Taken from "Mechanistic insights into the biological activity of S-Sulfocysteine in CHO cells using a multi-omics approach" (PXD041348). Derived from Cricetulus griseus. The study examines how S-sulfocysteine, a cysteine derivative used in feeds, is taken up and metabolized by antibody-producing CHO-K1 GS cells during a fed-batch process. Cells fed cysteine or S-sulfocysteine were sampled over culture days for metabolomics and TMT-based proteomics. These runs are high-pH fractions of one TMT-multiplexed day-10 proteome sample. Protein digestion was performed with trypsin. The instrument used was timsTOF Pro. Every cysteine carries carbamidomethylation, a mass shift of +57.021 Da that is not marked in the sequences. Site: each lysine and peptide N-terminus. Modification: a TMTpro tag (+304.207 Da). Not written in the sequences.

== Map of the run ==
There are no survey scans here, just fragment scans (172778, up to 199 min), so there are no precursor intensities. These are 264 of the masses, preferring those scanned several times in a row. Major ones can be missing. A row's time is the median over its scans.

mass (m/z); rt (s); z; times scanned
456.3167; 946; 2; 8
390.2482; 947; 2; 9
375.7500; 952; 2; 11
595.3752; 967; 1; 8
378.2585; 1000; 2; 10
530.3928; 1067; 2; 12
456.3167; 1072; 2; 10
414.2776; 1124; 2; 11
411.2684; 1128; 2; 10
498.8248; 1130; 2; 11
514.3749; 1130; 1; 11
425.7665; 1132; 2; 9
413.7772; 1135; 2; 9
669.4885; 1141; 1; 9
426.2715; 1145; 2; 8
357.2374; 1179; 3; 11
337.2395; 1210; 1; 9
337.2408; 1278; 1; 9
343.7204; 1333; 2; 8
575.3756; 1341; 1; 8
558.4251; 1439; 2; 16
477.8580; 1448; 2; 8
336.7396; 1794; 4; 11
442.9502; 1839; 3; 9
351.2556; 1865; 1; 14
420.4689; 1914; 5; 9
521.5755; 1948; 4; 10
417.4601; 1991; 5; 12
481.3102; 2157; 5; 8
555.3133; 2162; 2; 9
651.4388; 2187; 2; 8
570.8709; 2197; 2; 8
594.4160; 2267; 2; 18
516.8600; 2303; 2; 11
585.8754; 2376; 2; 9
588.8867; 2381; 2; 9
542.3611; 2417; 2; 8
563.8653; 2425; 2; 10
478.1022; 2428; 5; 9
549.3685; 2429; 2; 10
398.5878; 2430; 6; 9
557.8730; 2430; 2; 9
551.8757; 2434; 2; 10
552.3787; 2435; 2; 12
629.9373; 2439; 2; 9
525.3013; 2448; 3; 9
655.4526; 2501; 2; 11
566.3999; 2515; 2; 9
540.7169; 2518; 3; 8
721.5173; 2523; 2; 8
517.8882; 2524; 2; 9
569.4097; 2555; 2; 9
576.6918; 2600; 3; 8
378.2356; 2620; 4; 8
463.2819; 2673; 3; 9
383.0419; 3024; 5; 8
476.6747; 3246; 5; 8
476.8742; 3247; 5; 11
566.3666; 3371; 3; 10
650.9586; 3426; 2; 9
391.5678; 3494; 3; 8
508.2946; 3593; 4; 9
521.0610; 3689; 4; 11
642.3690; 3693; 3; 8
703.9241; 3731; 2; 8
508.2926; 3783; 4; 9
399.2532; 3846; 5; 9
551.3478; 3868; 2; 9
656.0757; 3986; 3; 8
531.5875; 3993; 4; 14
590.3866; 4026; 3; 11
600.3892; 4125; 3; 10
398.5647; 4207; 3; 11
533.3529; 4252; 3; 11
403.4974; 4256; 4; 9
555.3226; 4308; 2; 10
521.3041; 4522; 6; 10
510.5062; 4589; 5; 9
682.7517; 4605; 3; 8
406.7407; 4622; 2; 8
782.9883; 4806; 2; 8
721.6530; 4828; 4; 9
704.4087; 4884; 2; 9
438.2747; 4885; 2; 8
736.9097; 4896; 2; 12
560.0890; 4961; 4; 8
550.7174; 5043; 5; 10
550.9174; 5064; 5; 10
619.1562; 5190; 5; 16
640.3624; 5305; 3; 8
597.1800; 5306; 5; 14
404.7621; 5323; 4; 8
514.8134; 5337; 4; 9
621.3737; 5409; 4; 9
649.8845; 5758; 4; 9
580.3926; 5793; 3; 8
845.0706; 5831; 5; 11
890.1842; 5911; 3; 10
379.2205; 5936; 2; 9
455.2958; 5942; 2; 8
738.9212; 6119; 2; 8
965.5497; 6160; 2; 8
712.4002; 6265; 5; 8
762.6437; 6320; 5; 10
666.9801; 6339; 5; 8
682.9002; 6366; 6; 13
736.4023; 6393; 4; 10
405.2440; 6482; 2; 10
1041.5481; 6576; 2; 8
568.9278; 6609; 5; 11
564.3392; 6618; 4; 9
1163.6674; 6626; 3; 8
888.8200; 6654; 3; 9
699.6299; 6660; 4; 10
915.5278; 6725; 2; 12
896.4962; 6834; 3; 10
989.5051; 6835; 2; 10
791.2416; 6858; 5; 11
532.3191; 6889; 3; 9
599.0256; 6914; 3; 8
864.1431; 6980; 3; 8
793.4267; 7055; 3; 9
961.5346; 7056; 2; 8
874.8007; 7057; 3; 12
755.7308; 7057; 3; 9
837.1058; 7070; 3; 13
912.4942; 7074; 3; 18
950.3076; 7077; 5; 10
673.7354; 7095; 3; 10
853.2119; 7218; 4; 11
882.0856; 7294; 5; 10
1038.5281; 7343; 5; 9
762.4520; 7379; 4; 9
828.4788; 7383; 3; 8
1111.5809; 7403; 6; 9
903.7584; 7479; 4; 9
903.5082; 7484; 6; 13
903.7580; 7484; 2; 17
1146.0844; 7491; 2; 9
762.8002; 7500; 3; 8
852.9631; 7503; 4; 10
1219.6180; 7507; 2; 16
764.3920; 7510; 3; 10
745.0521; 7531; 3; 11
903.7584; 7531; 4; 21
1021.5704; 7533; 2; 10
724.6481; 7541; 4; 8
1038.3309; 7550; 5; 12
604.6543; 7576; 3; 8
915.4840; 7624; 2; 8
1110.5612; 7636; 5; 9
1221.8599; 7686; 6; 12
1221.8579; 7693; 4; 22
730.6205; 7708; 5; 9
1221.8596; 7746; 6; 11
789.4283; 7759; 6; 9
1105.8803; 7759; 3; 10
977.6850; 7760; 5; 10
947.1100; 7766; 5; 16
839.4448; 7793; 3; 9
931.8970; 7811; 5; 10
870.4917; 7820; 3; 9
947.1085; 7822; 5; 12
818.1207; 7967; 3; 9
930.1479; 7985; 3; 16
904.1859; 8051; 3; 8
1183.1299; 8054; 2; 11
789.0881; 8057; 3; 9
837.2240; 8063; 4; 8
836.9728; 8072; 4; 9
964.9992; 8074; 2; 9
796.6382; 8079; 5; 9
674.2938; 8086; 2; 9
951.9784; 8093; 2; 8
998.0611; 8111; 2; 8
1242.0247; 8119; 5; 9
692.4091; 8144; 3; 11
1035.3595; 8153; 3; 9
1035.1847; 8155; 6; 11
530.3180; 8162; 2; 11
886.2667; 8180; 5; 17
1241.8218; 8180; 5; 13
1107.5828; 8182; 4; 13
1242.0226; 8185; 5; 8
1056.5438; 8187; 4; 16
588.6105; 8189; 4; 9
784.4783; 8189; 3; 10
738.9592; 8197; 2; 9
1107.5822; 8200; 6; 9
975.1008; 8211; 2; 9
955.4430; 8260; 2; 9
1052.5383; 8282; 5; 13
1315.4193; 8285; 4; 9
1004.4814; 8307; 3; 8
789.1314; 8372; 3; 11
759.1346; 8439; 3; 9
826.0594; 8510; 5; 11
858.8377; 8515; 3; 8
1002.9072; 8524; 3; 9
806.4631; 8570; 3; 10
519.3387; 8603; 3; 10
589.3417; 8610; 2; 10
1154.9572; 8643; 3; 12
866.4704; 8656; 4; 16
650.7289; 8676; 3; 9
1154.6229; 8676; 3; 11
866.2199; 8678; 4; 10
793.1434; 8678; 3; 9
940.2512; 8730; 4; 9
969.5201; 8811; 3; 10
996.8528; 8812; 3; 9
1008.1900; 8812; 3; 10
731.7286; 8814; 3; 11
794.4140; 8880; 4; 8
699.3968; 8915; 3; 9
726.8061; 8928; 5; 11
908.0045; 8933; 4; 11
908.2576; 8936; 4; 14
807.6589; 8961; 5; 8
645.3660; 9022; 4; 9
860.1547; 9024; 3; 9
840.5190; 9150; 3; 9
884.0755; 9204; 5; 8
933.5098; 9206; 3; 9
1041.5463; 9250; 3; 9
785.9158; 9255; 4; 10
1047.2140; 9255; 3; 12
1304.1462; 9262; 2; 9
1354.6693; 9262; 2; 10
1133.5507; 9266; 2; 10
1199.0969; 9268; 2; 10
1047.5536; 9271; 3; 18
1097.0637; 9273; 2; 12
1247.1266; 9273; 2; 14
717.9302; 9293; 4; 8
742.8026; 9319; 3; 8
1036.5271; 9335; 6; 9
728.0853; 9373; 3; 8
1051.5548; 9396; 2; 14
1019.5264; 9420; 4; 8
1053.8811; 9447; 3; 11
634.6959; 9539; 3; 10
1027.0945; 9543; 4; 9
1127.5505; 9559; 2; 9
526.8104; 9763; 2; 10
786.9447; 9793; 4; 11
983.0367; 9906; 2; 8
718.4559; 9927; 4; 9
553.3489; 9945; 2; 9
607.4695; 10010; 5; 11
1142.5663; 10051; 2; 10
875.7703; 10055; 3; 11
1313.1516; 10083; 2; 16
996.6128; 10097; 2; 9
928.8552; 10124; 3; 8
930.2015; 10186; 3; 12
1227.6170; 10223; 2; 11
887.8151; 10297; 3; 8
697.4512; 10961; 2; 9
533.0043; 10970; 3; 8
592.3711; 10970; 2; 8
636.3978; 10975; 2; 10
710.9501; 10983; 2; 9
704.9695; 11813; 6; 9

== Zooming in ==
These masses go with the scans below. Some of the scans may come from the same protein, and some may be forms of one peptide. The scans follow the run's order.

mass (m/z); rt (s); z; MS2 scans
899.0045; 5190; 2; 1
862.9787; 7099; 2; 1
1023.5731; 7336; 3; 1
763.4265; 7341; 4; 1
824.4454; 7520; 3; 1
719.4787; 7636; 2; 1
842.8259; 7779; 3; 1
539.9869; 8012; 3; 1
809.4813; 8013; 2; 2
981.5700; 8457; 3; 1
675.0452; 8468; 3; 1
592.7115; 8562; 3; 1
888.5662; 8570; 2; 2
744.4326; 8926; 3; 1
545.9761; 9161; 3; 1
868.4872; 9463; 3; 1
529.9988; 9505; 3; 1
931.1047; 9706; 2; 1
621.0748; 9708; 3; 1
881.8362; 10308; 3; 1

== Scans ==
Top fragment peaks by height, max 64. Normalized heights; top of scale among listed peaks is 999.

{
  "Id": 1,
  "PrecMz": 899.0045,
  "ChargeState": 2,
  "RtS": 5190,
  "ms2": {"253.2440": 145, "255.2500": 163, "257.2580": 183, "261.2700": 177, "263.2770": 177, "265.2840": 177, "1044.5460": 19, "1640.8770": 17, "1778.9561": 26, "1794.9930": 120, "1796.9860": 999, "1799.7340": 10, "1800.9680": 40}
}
Annotated peaks: 1044.5460 (y8+), 1796.9860 (precursor+)
Top candidate: TSLFSGSSSSTK 60% or another sequence or form 40%
Source protein: Protein WWC2 isoform X2 (Wwc2, A0A8C2MD22), if the peptide is right

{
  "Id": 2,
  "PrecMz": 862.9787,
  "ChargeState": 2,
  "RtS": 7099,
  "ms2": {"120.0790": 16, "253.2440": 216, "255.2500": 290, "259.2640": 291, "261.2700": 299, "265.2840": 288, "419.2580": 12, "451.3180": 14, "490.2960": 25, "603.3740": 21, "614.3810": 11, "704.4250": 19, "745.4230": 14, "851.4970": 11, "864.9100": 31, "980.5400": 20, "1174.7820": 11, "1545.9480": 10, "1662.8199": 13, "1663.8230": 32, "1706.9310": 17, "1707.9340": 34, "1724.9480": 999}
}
Annotated peaks: 451.3180 (y1+), 614.3810 (y2+), 745.4230 (y3+), 419.2580 (b1+), 490.2960 (b2+), 603.3740 (b3+), 704.4250 (b4+), 851.4970 (b5+), 980.5400 (b6+), 1724.9480 (precursor+), 120.0790 (imm F)
Top candidate: NALTFEMYK 90%
Source protein: Enoyl-CoA delta isomerase 2 (H671_3g10498, A0A061I6T9)

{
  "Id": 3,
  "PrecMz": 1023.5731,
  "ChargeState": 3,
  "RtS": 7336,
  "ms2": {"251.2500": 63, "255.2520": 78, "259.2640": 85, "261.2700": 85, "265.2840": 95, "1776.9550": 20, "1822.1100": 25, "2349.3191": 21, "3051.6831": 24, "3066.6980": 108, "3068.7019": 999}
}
Annotated peaks: 1822.1100 (y11+), 2349.3191 (y16+), 1776.9550 (b11+), 3068.7019 (precursor+)
Top candidate: QATDGPCNVPKPGVFDLVNK 60% or another sequence or form 40%
Source protein: Enoyl-CoA delta isomerase 2 (H671_3g10498, A0A061I6T9), if the peptide is right

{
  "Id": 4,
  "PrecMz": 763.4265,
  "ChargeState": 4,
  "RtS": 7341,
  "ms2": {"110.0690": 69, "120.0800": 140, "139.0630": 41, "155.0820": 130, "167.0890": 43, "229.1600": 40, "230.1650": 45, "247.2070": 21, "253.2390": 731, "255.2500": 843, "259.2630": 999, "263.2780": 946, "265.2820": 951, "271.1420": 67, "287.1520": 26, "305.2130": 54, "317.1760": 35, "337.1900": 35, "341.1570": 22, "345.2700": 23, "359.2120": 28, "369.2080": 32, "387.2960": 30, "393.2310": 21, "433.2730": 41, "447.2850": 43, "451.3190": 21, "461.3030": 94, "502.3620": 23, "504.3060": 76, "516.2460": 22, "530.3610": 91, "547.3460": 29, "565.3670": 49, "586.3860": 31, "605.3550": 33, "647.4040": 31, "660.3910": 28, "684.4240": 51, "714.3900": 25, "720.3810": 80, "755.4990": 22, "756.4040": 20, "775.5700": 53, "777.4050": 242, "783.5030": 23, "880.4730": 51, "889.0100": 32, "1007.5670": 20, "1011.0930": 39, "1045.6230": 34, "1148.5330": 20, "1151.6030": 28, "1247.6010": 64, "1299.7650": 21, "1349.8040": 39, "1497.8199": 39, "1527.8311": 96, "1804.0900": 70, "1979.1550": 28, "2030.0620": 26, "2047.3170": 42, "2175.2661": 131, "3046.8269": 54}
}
Annotated peaks: 451.3190 (y1+), 565.3670 (y2+), 1804.0900 (y11+), 433.2730 (b1+), 504.3060 (b2+), 605.3550 (b3+), 720.3810 (b4+), 777.4050 (b5+), 1148.5330 (b8+), 1247.6010 (b9+), 647.4040 (y3-NH3+), 880.4730 (b11-NH3++), 120.0800 (imm F), 305.2130 (whole tag)
Top candidate: QATDGPCNVPKPGVFD(-18.01)LVNK 35% or another sequence or form 65%
Source protein: Enoyl-CoA delta isomerase 2 (H671_3g10498, A0A061I6T9), if the peptide is right

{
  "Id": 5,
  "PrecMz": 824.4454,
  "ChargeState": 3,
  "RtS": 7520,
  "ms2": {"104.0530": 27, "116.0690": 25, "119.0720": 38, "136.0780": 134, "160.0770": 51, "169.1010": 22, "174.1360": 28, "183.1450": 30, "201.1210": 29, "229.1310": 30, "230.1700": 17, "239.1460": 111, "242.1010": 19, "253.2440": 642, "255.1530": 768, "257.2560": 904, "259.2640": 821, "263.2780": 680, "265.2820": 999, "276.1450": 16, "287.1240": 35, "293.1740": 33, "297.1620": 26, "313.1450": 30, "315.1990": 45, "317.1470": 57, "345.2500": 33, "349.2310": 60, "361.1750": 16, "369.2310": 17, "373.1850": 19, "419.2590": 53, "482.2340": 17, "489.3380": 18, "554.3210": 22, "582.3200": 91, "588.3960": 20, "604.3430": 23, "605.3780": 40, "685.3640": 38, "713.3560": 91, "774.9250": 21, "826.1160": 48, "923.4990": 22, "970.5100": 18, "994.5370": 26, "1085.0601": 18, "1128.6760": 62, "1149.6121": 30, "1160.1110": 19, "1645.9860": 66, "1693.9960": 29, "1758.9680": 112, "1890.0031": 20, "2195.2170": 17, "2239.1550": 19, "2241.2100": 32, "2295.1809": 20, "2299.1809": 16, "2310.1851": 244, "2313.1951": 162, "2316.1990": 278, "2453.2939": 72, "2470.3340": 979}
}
Annotated peaks: 1128.6760 (y7+), 774.9250 (y11++), 1758.9680 (y13+), 1890.0031 (y14+), 419.2590 (b1+), 582.3200 (b2+), 713.3560 (b3+), 923.4990 (b5+), 994.5370 (b6+), 554.3210 (a2+), 685.3640 (a3+), 104.0530 (imm M), 136.0780 (imm Y)
Top candidate: NYMPLAFSDKYSLGTR 90%
Source protein: Dynactin subunit 4 (I79_013672, G3HS46)

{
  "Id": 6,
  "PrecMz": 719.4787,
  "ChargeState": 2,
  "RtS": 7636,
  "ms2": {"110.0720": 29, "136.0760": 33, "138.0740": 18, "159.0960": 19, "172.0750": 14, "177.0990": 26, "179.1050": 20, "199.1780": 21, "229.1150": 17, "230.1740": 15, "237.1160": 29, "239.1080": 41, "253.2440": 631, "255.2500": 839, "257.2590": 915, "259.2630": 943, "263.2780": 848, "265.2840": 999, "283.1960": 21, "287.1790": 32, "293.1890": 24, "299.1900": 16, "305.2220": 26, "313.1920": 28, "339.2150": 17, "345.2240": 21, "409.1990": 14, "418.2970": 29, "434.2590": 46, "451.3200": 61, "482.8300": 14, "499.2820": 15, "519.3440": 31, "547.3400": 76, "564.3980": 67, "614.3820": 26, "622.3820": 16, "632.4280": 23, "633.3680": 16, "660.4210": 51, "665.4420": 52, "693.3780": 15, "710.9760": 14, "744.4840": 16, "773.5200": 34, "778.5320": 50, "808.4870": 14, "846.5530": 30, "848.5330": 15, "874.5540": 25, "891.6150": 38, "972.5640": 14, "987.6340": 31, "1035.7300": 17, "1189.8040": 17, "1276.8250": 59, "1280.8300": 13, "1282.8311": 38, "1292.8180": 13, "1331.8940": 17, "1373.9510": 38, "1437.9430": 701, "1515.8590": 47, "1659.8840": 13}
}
Annotated peaks: 451.3200 (y1+), 564.3980 (y2+), 665.4420 (y3+), 778.5320 (y4+), 891.6150 (y5+), 434.2590 (b1+), 547.3400 (b2+), 660.4210 (b3+), 773.5200 (b4+), 874.5540 (b5+), 987.6340 (b6+), 519.3440 (a2+), 632.4280 (a3+), 846.5530 (a5+), 710.9760 (precursor-NH3++), 1437.9430 (precursor+)
Top candidate: EIILTLK 85% or another sequence or form 15%
Source protein: Enoyl-CoA delta isomerase 2 (H671_3g10498, A0A061I6T9)

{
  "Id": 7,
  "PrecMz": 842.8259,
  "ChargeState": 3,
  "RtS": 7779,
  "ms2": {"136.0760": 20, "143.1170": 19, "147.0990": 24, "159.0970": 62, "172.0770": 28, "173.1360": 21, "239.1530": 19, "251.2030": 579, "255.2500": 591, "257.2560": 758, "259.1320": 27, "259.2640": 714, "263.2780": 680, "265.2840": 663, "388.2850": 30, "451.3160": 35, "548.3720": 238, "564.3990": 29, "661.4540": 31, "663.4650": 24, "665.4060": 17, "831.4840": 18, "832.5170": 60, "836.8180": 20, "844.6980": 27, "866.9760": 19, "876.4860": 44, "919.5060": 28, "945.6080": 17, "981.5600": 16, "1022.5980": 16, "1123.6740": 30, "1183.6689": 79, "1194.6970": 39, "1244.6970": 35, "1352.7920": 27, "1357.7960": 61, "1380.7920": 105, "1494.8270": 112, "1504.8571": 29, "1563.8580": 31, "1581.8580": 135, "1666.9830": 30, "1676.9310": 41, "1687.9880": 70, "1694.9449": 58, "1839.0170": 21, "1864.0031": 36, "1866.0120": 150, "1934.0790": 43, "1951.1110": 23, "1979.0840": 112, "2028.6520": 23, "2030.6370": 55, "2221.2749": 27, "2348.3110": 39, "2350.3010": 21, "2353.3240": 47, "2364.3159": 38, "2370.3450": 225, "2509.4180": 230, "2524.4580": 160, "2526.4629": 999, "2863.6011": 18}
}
Annotated peaks: 451.3160 (y1+), 548.3720 (y2+), 661.4540 (y3+), 832.5170 (y5+), 945.6080 (y6+), 1123.6740 (b4+), 1194.6970 (b5+), 1380.7920 (b6+), 1494.8270 (b7+), 1581.8580 (b8+), 1694.9449 (b9+), 876.4860 (b10++), 1866.0120 (b11+), 1979.0840 (b12+), 1563.8580 (b8-H2O+), 1676.9310 (b9-H2O+), 1352.7920 (a6+), 836.8180 (precursor-H2O+++), 2526.4629 (precursor+)
Top candidate: AKWEAWNSLGNLPK 99%
Source protein: Enoyl-CoA delta isomerase 2 (H671_3g10498, A0A061I6T9)

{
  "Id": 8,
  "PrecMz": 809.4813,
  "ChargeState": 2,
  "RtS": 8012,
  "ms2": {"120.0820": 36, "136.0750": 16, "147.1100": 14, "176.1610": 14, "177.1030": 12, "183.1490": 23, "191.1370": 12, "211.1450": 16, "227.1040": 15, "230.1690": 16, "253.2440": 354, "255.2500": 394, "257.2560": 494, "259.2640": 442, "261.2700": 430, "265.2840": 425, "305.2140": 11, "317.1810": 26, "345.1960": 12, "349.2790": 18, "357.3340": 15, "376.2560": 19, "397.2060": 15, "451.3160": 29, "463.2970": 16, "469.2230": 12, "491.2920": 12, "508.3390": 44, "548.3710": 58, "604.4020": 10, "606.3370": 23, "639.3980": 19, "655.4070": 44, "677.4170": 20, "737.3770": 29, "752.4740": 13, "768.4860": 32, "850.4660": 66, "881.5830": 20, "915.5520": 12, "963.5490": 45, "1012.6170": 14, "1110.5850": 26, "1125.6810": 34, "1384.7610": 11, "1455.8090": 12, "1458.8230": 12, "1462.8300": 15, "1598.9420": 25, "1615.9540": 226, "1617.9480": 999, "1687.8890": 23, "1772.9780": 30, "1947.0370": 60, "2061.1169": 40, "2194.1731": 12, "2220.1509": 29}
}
Annotated peaks: 451.3160 (y1+), 508.3390 (y2+), 655.4070 (y3+), 768.4860 (y4+), 881.5830 (y5+), 1012.6170 (y6+), 376.2560 (b1+), 606.3370 (b3+), 737.3770 (b4+), 850.4660 (b5+), 963.5490 (b6+), 1617.9480 (precursor+), 120.0820 (imm F), 305.2140 (whole tag)
Top candidate: ATEMLLFGK 90%
Source protein: Enoyl-CoA delta isomerase 2 (H671_3g10498, A0A061I6T9)

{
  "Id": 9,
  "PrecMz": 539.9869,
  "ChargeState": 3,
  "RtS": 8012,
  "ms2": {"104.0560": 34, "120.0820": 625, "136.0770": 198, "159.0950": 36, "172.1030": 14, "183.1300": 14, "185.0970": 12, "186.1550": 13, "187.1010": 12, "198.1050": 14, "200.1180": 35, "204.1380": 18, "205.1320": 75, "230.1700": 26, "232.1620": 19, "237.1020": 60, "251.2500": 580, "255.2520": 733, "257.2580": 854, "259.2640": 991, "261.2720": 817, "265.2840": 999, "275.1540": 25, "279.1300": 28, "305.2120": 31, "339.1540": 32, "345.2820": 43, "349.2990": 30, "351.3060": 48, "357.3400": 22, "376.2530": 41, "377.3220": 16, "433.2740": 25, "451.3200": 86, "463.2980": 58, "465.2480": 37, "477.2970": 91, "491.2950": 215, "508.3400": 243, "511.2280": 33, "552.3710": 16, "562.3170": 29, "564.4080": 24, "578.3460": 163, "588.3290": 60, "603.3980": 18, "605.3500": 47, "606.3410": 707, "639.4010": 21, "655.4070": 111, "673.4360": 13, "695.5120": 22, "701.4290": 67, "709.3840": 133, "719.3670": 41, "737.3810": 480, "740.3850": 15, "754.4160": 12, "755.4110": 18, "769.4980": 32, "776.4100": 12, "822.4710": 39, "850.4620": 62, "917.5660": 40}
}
The same neutral mass as scan 8, at another charge and at about the same time. The peaks in common include scan 8's b1+, b3+, b4+, b5+, y1+, y2+ and y3+.
Annotated peaks: 451.3200 (y1+), 508.3400 (y2+), 655.4070 (y3+), 376.2530 (b1+), 477.2970 (b2+), 606.3410 (b3+), 737.3810 (b4+), 850.4620 (b5+), 588.3290 (b3-H2O+), 719.3670 (b4-H2O+), 578.3460 (a3+), 709.3840 (a4+), 822.4710 (a5+), 120.0820 (imm F), 305.2120 (whole tag)
Top candidate: ATEMLLFGK 99%
Source protein: Enoyl-CoA delta isomerase 2 (H671_3g10498, A0A061I6T9)

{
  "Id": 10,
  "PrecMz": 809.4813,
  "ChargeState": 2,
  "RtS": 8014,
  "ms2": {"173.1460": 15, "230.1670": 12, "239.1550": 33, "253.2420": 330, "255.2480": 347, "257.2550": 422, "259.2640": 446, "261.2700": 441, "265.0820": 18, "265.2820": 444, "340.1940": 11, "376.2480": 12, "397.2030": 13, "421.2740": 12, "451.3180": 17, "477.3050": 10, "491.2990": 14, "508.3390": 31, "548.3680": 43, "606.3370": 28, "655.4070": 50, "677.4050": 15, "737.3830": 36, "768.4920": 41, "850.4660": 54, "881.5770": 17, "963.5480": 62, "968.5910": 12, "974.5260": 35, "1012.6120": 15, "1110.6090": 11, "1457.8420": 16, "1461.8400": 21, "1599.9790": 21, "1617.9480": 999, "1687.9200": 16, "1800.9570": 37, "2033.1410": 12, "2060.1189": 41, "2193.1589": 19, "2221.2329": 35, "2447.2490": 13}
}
Same precursor as scan 8 and at about the same time. The peaks in common include scan 8's b5+, b6+, y1+, y2+, y3+, y4+, y5+ and y6+.
Annotated peaks: 451.3180 (y1+), 508.3390 (y2+), 655.4070 (y3+), 768.4920 (y4+), 881.5770 (y5+), 1012.6120 (y6+), 376.2480 (b1+), 477.3050 (b2+), 606.3370 (b3+), 737.3830 (b4+), 850.4660 (b5+), 963.5480 (b6+), 1110.6090 (b7+), 1617.9480 (precursor+)
Top candidate: ATEMLLFGK 90%
Source protein: Enoyl-CoA delta isomerase 2 (H671_3g10498, A0A061I6T9)

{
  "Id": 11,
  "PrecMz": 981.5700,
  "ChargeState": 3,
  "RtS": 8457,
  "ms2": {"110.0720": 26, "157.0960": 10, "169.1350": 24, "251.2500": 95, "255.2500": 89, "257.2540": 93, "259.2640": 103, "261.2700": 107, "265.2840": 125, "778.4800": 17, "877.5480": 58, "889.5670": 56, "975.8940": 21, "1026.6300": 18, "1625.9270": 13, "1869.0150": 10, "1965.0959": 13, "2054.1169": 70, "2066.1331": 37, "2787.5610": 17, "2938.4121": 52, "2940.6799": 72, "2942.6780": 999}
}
Annotated peaks: 889.5670 (y5+), 1026.6300 (y6+), 2066.1331 (y17+), 778.4800 (b5+), 877.5480 (b6+), 2054.1169 (b18+), 975.8940 (precursor-NH3+++), 2942.6780 (precursor+), 110.0720 (imm H)
Top candidate: FGLGVVPVSASPSSVEVHPVLEK 60% or another sequence or form 40%
Source protein: YTH domain-containing family protein (Ythdf3, A0A8C2MVC1), if the peptide is right

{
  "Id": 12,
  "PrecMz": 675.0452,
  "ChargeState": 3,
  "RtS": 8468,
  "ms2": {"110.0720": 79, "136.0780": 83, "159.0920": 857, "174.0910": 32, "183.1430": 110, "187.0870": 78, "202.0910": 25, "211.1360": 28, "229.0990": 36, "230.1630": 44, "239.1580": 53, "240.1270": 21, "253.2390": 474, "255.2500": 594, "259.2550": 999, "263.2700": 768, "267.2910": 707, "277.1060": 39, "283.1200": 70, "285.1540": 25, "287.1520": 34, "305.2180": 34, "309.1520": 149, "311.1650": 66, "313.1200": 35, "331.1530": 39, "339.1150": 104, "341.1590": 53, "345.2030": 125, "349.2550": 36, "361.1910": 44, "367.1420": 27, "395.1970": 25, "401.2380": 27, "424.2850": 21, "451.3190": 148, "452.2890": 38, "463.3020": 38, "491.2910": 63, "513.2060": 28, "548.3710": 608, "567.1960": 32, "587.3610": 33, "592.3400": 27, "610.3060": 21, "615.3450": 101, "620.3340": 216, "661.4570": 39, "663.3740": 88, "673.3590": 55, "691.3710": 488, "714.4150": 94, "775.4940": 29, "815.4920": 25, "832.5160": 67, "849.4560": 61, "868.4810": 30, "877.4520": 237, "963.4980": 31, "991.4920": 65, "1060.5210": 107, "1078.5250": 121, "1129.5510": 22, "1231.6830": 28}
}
Compared with scan 7, the neutral mass is about 503.34 Da lighter. Recurring here: that scan's y1+, y2+, y3+ and y5+. Shifted by that mass: that scan's b4+ to 620.3340 (b2+ here), b5+ to 691.3710 (b3+ here), b6+ to 877.4520 (b4+ here), b7+ to 991.4920 (b5+ here), b8+ to 1078.5250 (b6+ here).
Annotated peaks: 451.3190 (y1+), 548.3710 (y2+), 661.4570 (y3+), 775.4940 (y4+), 832.5160 (y5+), 491.2910 (b1+), 620.3340 (b2+), 691.3710 (b3+), 877.4520 (b4+), 991.4920 (b5+), 1078.5250 (b6+), 815.4920 (y5-NH3+), 673.3590 (b3-H2O+), 1060.5210 (b6-H2O+), 463.3020 (a1+), 592.3400 (a2+), 663.3740 (a3+), 849.4560 (a4+), 963.4980 (a5+), 285.1540 (internal-LGN), 159.0920 (imm W)
Top candidate: WEAWNSLGNLPK 99%
Source protein: Enoyl-CoA delta isomerase 2 (H671_3g10498, A0A061I6T9)

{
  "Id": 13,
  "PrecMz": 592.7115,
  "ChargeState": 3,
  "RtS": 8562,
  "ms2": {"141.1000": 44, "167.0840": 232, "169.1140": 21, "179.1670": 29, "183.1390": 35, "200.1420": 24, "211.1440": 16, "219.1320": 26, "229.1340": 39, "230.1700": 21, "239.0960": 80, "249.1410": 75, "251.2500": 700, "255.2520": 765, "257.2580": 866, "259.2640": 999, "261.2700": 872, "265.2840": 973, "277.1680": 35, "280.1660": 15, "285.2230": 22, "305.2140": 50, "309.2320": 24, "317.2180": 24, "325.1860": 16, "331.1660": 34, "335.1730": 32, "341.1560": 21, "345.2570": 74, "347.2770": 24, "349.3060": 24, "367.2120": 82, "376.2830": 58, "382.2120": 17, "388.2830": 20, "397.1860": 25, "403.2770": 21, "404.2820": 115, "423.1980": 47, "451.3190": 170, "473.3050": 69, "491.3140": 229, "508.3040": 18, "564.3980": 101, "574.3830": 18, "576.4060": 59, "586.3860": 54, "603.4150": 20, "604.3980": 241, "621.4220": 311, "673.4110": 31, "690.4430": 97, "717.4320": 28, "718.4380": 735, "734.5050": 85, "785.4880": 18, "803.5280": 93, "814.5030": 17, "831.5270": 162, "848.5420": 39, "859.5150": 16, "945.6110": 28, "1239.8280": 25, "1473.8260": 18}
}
Annotated peaks: 451.3190 (y1+), 564.3980 (y2+), 621.4220 (y3+), 734.5050 (y4+), 848.5420 (y5+), 945.6110 (y6+), 473.3050 (y6++), 404.2820 (b1+), 491.3140 (b2+), 604.3980 (b3+), 718.4380 (b4+), 831.5270 (b5+), 603.4150 (y3-H2O+), 586.3860 (b3-H2O+), 814.5030 (b5-NH3+), 376.2830 (a1+), 576.4060 (a3+), 690.4430 (a4+), 803.5280 (a5+), 325.1860 (internal-NLP), 305.2140 (whole tag)
Top candidate: VSLNLPNIGIK 99%
Source protein: Ubiquitin-protein ligase E3B (H671_4g13275, A0A061I590)

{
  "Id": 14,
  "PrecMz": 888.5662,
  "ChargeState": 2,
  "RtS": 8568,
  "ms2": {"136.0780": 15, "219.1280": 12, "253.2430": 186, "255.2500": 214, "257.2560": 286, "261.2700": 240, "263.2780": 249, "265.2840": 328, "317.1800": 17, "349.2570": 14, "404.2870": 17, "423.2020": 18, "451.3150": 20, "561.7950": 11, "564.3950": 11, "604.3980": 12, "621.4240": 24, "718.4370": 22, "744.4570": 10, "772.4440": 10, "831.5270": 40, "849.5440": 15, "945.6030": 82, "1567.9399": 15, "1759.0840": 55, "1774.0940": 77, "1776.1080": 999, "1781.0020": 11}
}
Same neutral mass as scan 13, at another charge and at about the same time. The peaks in common include scan 13's b1+, b3+, b4+, b5+, y1+, y2+, y3+ and y6+.
Annotated peaks: 451.3150 (y1+), 564.3950 (y2+), 621.4240 (y3+), 945.6030 (y6+), 404.2870 (b1+), 604.3980 (b3+), 718.4370 (b4+), 831.5270 (b5+)
Top candidate: VSLNLPNIGIK 90%
Source protein: Ubiquitin-protein ligase E3B (H671_4g13275, A0A061I590)

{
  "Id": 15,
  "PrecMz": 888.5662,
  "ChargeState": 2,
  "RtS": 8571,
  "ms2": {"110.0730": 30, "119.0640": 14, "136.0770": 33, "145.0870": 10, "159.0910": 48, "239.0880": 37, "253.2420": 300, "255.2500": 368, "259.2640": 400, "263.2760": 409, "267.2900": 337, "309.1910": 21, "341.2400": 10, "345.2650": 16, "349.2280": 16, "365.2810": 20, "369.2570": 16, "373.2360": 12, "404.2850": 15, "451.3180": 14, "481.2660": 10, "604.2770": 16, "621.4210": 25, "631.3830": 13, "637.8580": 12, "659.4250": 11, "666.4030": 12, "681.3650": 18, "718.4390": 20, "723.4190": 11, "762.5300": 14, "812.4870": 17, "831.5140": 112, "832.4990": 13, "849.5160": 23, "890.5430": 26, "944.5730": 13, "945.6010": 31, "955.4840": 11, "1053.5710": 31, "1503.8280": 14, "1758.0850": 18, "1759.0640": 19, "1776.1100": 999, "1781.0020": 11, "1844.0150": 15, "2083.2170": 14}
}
Same precursor as scan 14 and at about the same time. Recurring here: scan 14's b1+, b4+, b5+, y1+, y3+ and y6+.
Annotated peaks: 451.3180 (y1+), 621.4210 (y3+), 945.6010 (y6+), 404.2850 (b1+), 718.4390 (b4+), 831.5140 (b5+), 1776.1100 (precursor+)
Top candidate: VSLNLPNIGIK 90%
Source protein: Ubiquitin-protein ligase E3B (H671_4g13275, A0A061I590)

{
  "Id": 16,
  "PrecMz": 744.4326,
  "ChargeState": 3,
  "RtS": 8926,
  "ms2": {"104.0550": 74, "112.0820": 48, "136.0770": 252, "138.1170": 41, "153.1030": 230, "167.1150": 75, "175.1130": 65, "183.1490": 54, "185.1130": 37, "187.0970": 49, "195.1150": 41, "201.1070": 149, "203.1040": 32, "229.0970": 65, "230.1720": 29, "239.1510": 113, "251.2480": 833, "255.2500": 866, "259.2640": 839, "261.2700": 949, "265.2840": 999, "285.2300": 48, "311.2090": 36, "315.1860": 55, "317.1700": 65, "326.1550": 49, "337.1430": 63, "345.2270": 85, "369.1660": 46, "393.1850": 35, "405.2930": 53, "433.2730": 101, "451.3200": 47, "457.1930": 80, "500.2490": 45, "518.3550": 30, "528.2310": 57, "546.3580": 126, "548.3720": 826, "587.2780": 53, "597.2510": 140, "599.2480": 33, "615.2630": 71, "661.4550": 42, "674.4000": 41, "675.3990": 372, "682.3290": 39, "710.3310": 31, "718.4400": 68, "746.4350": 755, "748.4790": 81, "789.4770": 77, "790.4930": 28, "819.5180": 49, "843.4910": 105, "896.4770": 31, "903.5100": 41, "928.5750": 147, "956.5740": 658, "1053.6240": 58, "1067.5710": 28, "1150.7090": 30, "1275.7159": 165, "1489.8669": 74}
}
Annotated peaks: 451.3200 (y1+), 548.3720 (y2+), 661.4550 (y3+), 819.5180 (y5+), 1275.7159 (y9+), 433.2730 (b1+), 546.3580 (b2+), 675.3990 (b3+), 746.4350 (b4+), 843.4910 (b5+), 956.5740 (b6+), 1053.6240 (b7+), 718.4400 (a4+), 928.5750 (a6+), 326.1550 (internal-PPM), 457.1930 (internal-PPMM), 528.2310 (internal-PPMMA), 615.2630 (internal-PPMMAS), 104.0550 (imm M)
Top candidate: QLEAPLPPMMASLPK 99%
Source protein: Magnesium transporter (I79_008735, G3HDW8)

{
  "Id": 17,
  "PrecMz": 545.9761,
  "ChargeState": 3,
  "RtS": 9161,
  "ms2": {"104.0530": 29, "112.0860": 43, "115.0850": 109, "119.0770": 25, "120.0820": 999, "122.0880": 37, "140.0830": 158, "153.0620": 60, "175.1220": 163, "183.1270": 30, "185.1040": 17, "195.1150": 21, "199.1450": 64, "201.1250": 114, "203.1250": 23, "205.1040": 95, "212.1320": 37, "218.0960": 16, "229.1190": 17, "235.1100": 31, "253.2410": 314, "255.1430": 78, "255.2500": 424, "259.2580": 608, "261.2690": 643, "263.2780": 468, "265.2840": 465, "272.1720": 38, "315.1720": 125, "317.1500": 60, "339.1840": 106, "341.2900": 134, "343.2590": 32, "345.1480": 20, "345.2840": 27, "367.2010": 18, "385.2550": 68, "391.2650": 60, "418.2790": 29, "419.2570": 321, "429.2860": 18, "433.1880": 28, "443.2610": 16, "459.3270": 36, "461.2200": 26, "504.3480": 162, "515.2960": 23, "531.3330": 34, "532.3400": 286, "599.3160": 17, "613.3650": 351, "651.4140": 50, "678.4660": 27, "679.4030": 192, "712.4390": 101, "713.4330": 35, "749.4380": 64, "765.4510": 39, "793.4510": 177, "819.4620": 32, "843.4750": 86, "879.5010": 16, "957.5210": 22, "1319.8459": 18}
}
Annotated peaks: 175.1220 (y1+), 272.1720 (y2+), 385.2550 (y3+), 613.3650 (y5+), 712.4390 (y6+), 843.4750 (y7+), 957.5210 (y8+), 419.2570 (b1+), 532.3400 (b2+), 679.4030 (b3+), 793.4510 (b4+), 255.1430 (y2-NH3+), 391.2650 (a1+), 504.3480 (a2+), 651.4140 (a3+), 104.0530 (imm M), 112.0860 (imm R-NH3), 120.0820 (imm F)
Top candidate: NLFNMVVEIPR 99%
Source protein: inorganic diphosphatase (LOC100756805, A0A8C2M1F1)

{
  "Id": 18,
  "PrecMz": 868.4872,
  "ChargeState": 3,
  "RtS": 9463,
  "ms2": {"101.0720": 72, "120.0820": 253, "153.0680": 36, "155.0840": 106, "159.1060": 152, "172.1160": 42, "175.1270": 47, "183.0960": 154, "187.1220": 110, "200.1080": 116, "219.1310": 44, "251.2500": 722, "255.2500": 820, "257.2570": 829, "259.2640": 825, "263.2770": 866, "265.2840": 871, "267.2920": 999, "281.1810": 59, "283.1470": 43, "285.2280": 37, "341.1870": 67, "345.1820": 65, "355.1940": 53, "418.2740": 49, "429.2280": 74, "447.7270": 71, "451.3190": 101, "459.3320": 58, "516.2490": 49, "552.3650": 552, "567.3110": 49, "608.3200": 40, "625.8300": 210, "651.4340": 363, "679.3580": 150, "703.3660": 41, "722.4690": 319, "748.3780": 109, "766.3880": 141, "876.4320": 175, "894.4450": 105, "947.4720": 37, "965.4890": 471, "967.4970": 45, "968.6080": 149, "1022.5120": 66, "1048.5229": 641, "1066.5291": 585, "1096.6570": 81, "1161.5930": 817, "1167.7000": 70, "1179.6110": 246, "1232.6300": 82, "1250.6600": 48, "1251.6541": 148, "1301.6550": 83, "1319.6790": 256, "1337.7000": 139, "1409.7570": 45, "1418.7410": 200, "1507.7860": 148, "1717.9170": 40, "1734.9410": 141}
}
Annotated peaks: 451.3190 (y1+), 552.3650 (y2+), 651.4340 (y3+), 722.4690 (y4+), 968.6080 (y6+), 1096.6570 (y7+), 1167.7000 (y8+), 608.3200 (b3+), 679.3580 (b4+), 766.3880 (b5+), 894.4450 (b6+), 965.4890 (b7+), 1066.5291 (b8+), 1179.6110 (b9+), 1250.6600 (b10+), 1507.7860 (b13+), 748.3780 (b5-H2O+), 876.4320 (b6-H2O+), 947.4720 (b7-H2O+), 1048.5229 (b8-H2O+), 1161.5930 (b9-H2O+), 1232.6300 (b10-H2O+), 1319.6790 (b11-H2O+), 1418.7410 (b12-H2O+), 101.0720 (imm Q), 120.0820 (imm F)
Top candidate: TSDASQATLASVAQVFAVTK 99%
Source protein: Magnesium transporter (I79_008735, G3HDW8)

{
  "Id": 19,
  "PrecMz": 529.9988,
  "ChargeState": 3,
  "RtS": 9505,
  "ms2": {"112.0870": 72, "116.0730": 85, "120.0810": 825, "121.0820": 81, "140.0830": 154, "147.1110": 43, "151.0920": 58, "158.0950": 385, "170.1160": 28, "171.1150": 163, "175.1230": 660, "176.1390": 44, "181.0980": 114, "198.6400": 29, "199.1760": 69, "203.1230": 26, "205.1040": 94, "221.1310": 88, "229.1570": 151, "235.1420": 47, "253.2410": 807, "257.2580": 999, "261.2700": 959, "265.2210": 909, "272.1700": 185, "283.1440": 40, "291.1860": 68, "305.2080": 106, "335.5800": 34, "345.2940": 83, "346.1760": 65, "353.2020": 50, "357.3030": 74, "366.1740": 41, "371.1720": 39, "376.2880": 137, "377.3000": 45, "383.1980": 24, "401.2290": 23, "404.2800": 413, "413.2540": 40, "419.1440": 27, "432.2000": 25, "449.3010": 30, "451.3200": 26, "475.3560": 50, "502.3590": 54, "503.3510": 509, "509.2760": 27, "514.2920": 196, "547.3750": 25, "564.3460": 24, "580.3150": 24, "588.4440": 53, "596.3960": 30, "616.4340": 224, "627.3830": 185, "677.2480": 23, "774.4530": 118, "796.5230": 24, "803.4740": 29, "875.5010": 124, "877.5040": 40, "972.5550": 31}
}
Annotated peaks: 272.1700 (y2+), 514.2920 (y4+), 627.3830 (y5+), 774.4530 (y6+), 875.5010 (y7+), 972.5550 (y8+), 404.2800 (b1+), 503.3510 (b2+), 616.4340 (b3+), 158.0950 (y1-NH3+), 383.1980 (y3-H2O+), 796.5230 (b5-H2O+), 376.2880 (a1+), 475.3560 (a2+), 588.4440 (a3+), 346.1760 (internal-PTF), 112.0870 (imm R-NH3), 120.0810 (imm F)
Top candidate: VVLPTFILEPR 99%
Source protein: Oxysterol-binding protein (Osbpl8, A0A9J7F576)

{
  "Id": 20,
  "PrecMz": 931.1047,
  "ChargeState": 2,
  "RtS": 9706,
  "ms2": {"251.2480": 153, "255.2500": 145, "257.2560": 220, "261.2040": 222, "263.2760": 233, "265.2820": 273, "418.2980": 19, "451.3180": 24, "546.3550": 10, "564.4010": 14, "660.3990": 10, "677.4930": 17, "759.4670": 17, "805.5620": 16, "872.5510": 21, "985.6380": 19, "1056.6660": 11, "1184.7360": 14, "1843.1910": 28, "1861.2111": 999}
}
Annotated peaks: 451.3180 (y1+), 564.4010 (y2+), 677.4930 (y3+), 418.2980 (b1+), 546.3550 (b2+), 660.3990 (b4+), 759.4670 (b5+), 872.5510 (b6+), 985.6380 (b7+), 1056.6660 (b8+), 1184.7360 (b9+), 1861.2111 (precursor+)
Top candidate: LQGGVLLAQILK 90%
Source protein: Lysosomal acid phosphatase (Acp2, G3GYK2)

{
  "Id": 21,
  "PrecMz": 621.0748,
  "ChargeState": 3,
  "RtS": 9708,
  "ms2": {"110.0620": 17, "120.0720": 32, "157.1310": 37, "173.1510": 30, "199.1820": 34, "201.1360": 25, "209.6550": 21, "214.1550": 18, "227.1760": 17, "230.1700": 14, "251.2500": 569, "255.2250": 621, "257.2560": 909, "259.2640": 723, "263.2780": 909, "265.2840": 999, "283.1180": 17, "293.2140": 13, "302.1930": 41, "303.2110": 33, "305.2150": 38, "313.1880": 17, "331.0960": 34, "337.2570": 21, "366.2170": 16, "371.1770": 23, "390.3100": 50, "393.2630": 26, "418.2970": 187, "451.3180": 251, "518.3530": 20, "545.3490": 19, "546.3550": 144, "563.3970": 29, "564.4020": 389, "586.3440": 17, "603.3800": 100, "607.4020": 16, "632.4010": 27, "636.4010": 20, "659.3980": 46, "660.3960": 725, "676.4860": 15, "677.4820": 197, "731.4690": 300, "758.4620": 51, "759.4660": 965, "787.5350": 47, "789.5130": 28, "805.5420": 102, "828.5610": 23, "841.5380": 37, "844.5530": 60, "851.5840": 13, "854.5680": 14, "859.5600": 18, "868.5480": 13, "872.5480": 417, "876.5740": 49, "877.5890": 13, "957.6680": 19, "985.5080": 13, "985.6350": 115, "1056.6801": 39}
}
The same neutral mass as scan 20, in a different charge state and at about the same time. Recurring here: that scan's b4+, b5+, b6+, b7+, b8+, y1+, y2+ and y3+.
Annotated peaks: 451.3180 (y1+), 564.4020 (y2+), 677.4820 (y3+), 805.5420 (y4+), 876.5740 (y5+), 418.2970 (b1+), 546.3550 (b2+), 603.3800 (b3+), 660.3960 (b4+), 759.4660 (b5+), 872.5480 (b6+), 985.6350 (b7+), 1056.6801 (b8+), 787.5350 (y4-H2O+), 859.5600 (y5-NH3+), 586.3440 (b3-NH3+), 518.3530 (a2+), 632.4010 (a4+), 731.4690 (a5+), 844.5530 (a6+), 313.1880 (internal-LAQ), 305.2150 (whole tag)
Top candidate: LQGGVLLAQILK 99%
Source protein: Lysosomal acid phosphatase (Acp2, G3GYK2)

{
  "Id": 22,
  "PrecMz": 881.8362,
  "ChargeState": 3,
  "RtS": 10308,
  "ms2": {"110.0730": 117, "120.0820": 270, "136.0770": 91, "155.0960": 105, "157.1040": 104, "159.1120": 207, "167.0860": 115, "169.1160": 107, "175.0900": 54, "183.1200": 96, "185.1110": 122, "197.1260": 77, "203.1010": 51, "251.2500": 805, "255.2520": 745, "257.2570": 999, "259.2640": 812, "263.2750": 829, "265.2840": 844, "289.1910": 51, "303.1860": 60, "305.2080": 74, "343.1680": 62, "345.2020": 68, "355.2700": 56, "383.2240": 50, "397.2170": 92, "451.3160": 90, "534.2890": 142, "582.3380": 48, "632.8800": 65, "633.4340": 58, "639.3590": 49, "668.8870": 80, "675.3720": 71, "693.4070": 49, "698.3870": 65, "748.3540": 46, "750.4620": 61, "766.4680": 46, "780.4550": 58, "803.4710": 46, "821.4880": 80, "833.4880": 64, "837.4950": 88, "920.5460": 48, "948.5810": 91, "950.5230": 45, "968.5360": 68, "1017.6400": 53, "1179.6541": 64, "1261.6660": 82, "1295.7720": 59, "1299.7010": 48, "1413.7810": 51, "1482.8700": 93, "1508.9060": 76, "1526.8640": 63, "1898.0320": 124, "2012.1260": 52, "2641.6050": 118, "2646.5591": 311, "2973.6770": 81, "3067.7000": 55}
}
Annotated peaks: 451.3160 (y1+), 837.4950 (y5+), 968.5360 (y6+), 780.4550 (b4+), 950.5230 (y6-H2O+), 582.3380 (y8-NH3++), 833.4880 (b5-H2O+), 120.0820 (imm F)
Top candidate: QLFSALTDPSVVIMADSLK 90%
Source protein: a variant or close relative of Oxysterol-binding protein (Osbpl8, A0A9J7F576)

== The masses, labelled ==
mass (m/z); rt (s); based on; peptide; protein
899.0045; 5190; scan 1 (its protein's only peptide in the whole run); TSLFSGSSSSTK (uncertain); Wwc2, if the peptide is right (rests on one peptide)
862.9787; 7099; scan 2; NALTFEMYK; Enoyl-CoA delta isomerase 2 (A0A061I6T9)
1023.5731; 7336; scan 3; QATDGPCNVPKPGVFDLVNK (uncertain); Enoyl-CoA delta isomerase 2 (A0A061I6T9), if the peptide is right
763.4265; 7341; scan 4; QATDGPCNVPKPGVFD(-18.01)LVNK (only a guess); Enoyl-CoA delta isomerase 2 (A0A061I6T9), if the peptide is right
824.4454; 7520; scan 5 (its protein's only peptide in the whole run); NYMPLAFSDKYSLGTR; Dynactin subunit 4 (G3HS46) (rests on one peptide)
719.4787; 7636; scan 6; EIILTLK; Enoyl-CoA delta isomerase 2 (A0A061I6T9)
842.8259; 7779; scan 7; AKWEAWNSLGNLPK; Enoyl-CoA delta isomerase 2 (A0A061I6T9)
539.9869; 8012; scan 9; ATEMLLFGK; Enoyl-CoA delta isomerase 2 (A0A061I6T9)
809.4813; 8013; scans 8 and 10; ATEMLLFGK; Enoyl-CoA delta isomerase 2 (A0A061I6T9)
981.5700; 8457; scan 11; FGLGVVPVSASPSSVEVHPVLEK (uncertain); Ythdf3, if the peptide is right
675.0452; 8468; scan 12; WEAWNSLGNLPK; Enoyl-CoA delta isomerase 2 (A0A061I6T9)
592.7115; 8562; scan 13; VSLNLPNIGIK; Ubiquitin-protein ligase E3B (A0A061I590)
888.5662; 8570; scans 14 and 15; VSLNLPNIGIK; Ubiquitin-protein ligase E3B (A0A061I590)
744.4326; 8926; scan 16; QLEAPLPPMMASLPK; Magnesium transporter (G3HDW8)
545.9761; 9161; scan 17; NLFNMVVEIPR; inorganic diphosphatase (A0A8C2M1F1)
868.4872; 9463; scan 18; TSDASQATLASVAQVFAVTK; Magnesium transporter (G3HDW8)
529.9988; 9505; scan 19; VVLPTFILEPR; Osbpl8
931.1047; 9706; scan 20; LQGGVLLAQILK; Acp2
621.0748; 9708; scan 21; LQGGVLLAQILK; Acp2
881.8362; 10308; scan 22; QLFSALTDPSVVIMADSLK; a variant or close relative of Osbpl8

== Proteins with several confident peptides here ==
- Scans 2, 6, 7, 8, 9, 10 and 12: 5 peptides of Enoyl-CoA delta isomerase 2 (H671_3g10498, A0A061I6T9). These scans cover residues 140-153, 211-226 and 344-352 of its 442 residues. Scans 3 and 4 may belong here too.
- Scans 16 and 18: 2 peptides of Magnesium transporter (I79_008735, G3HDW8). These scans cover residues 74-93 and 402-416 of its 446 residues.
- Scans 19 and 22: 2 peptides of Oxysterol-binding protein (Osbpl8, A0A9J7F576) or of its close relatives.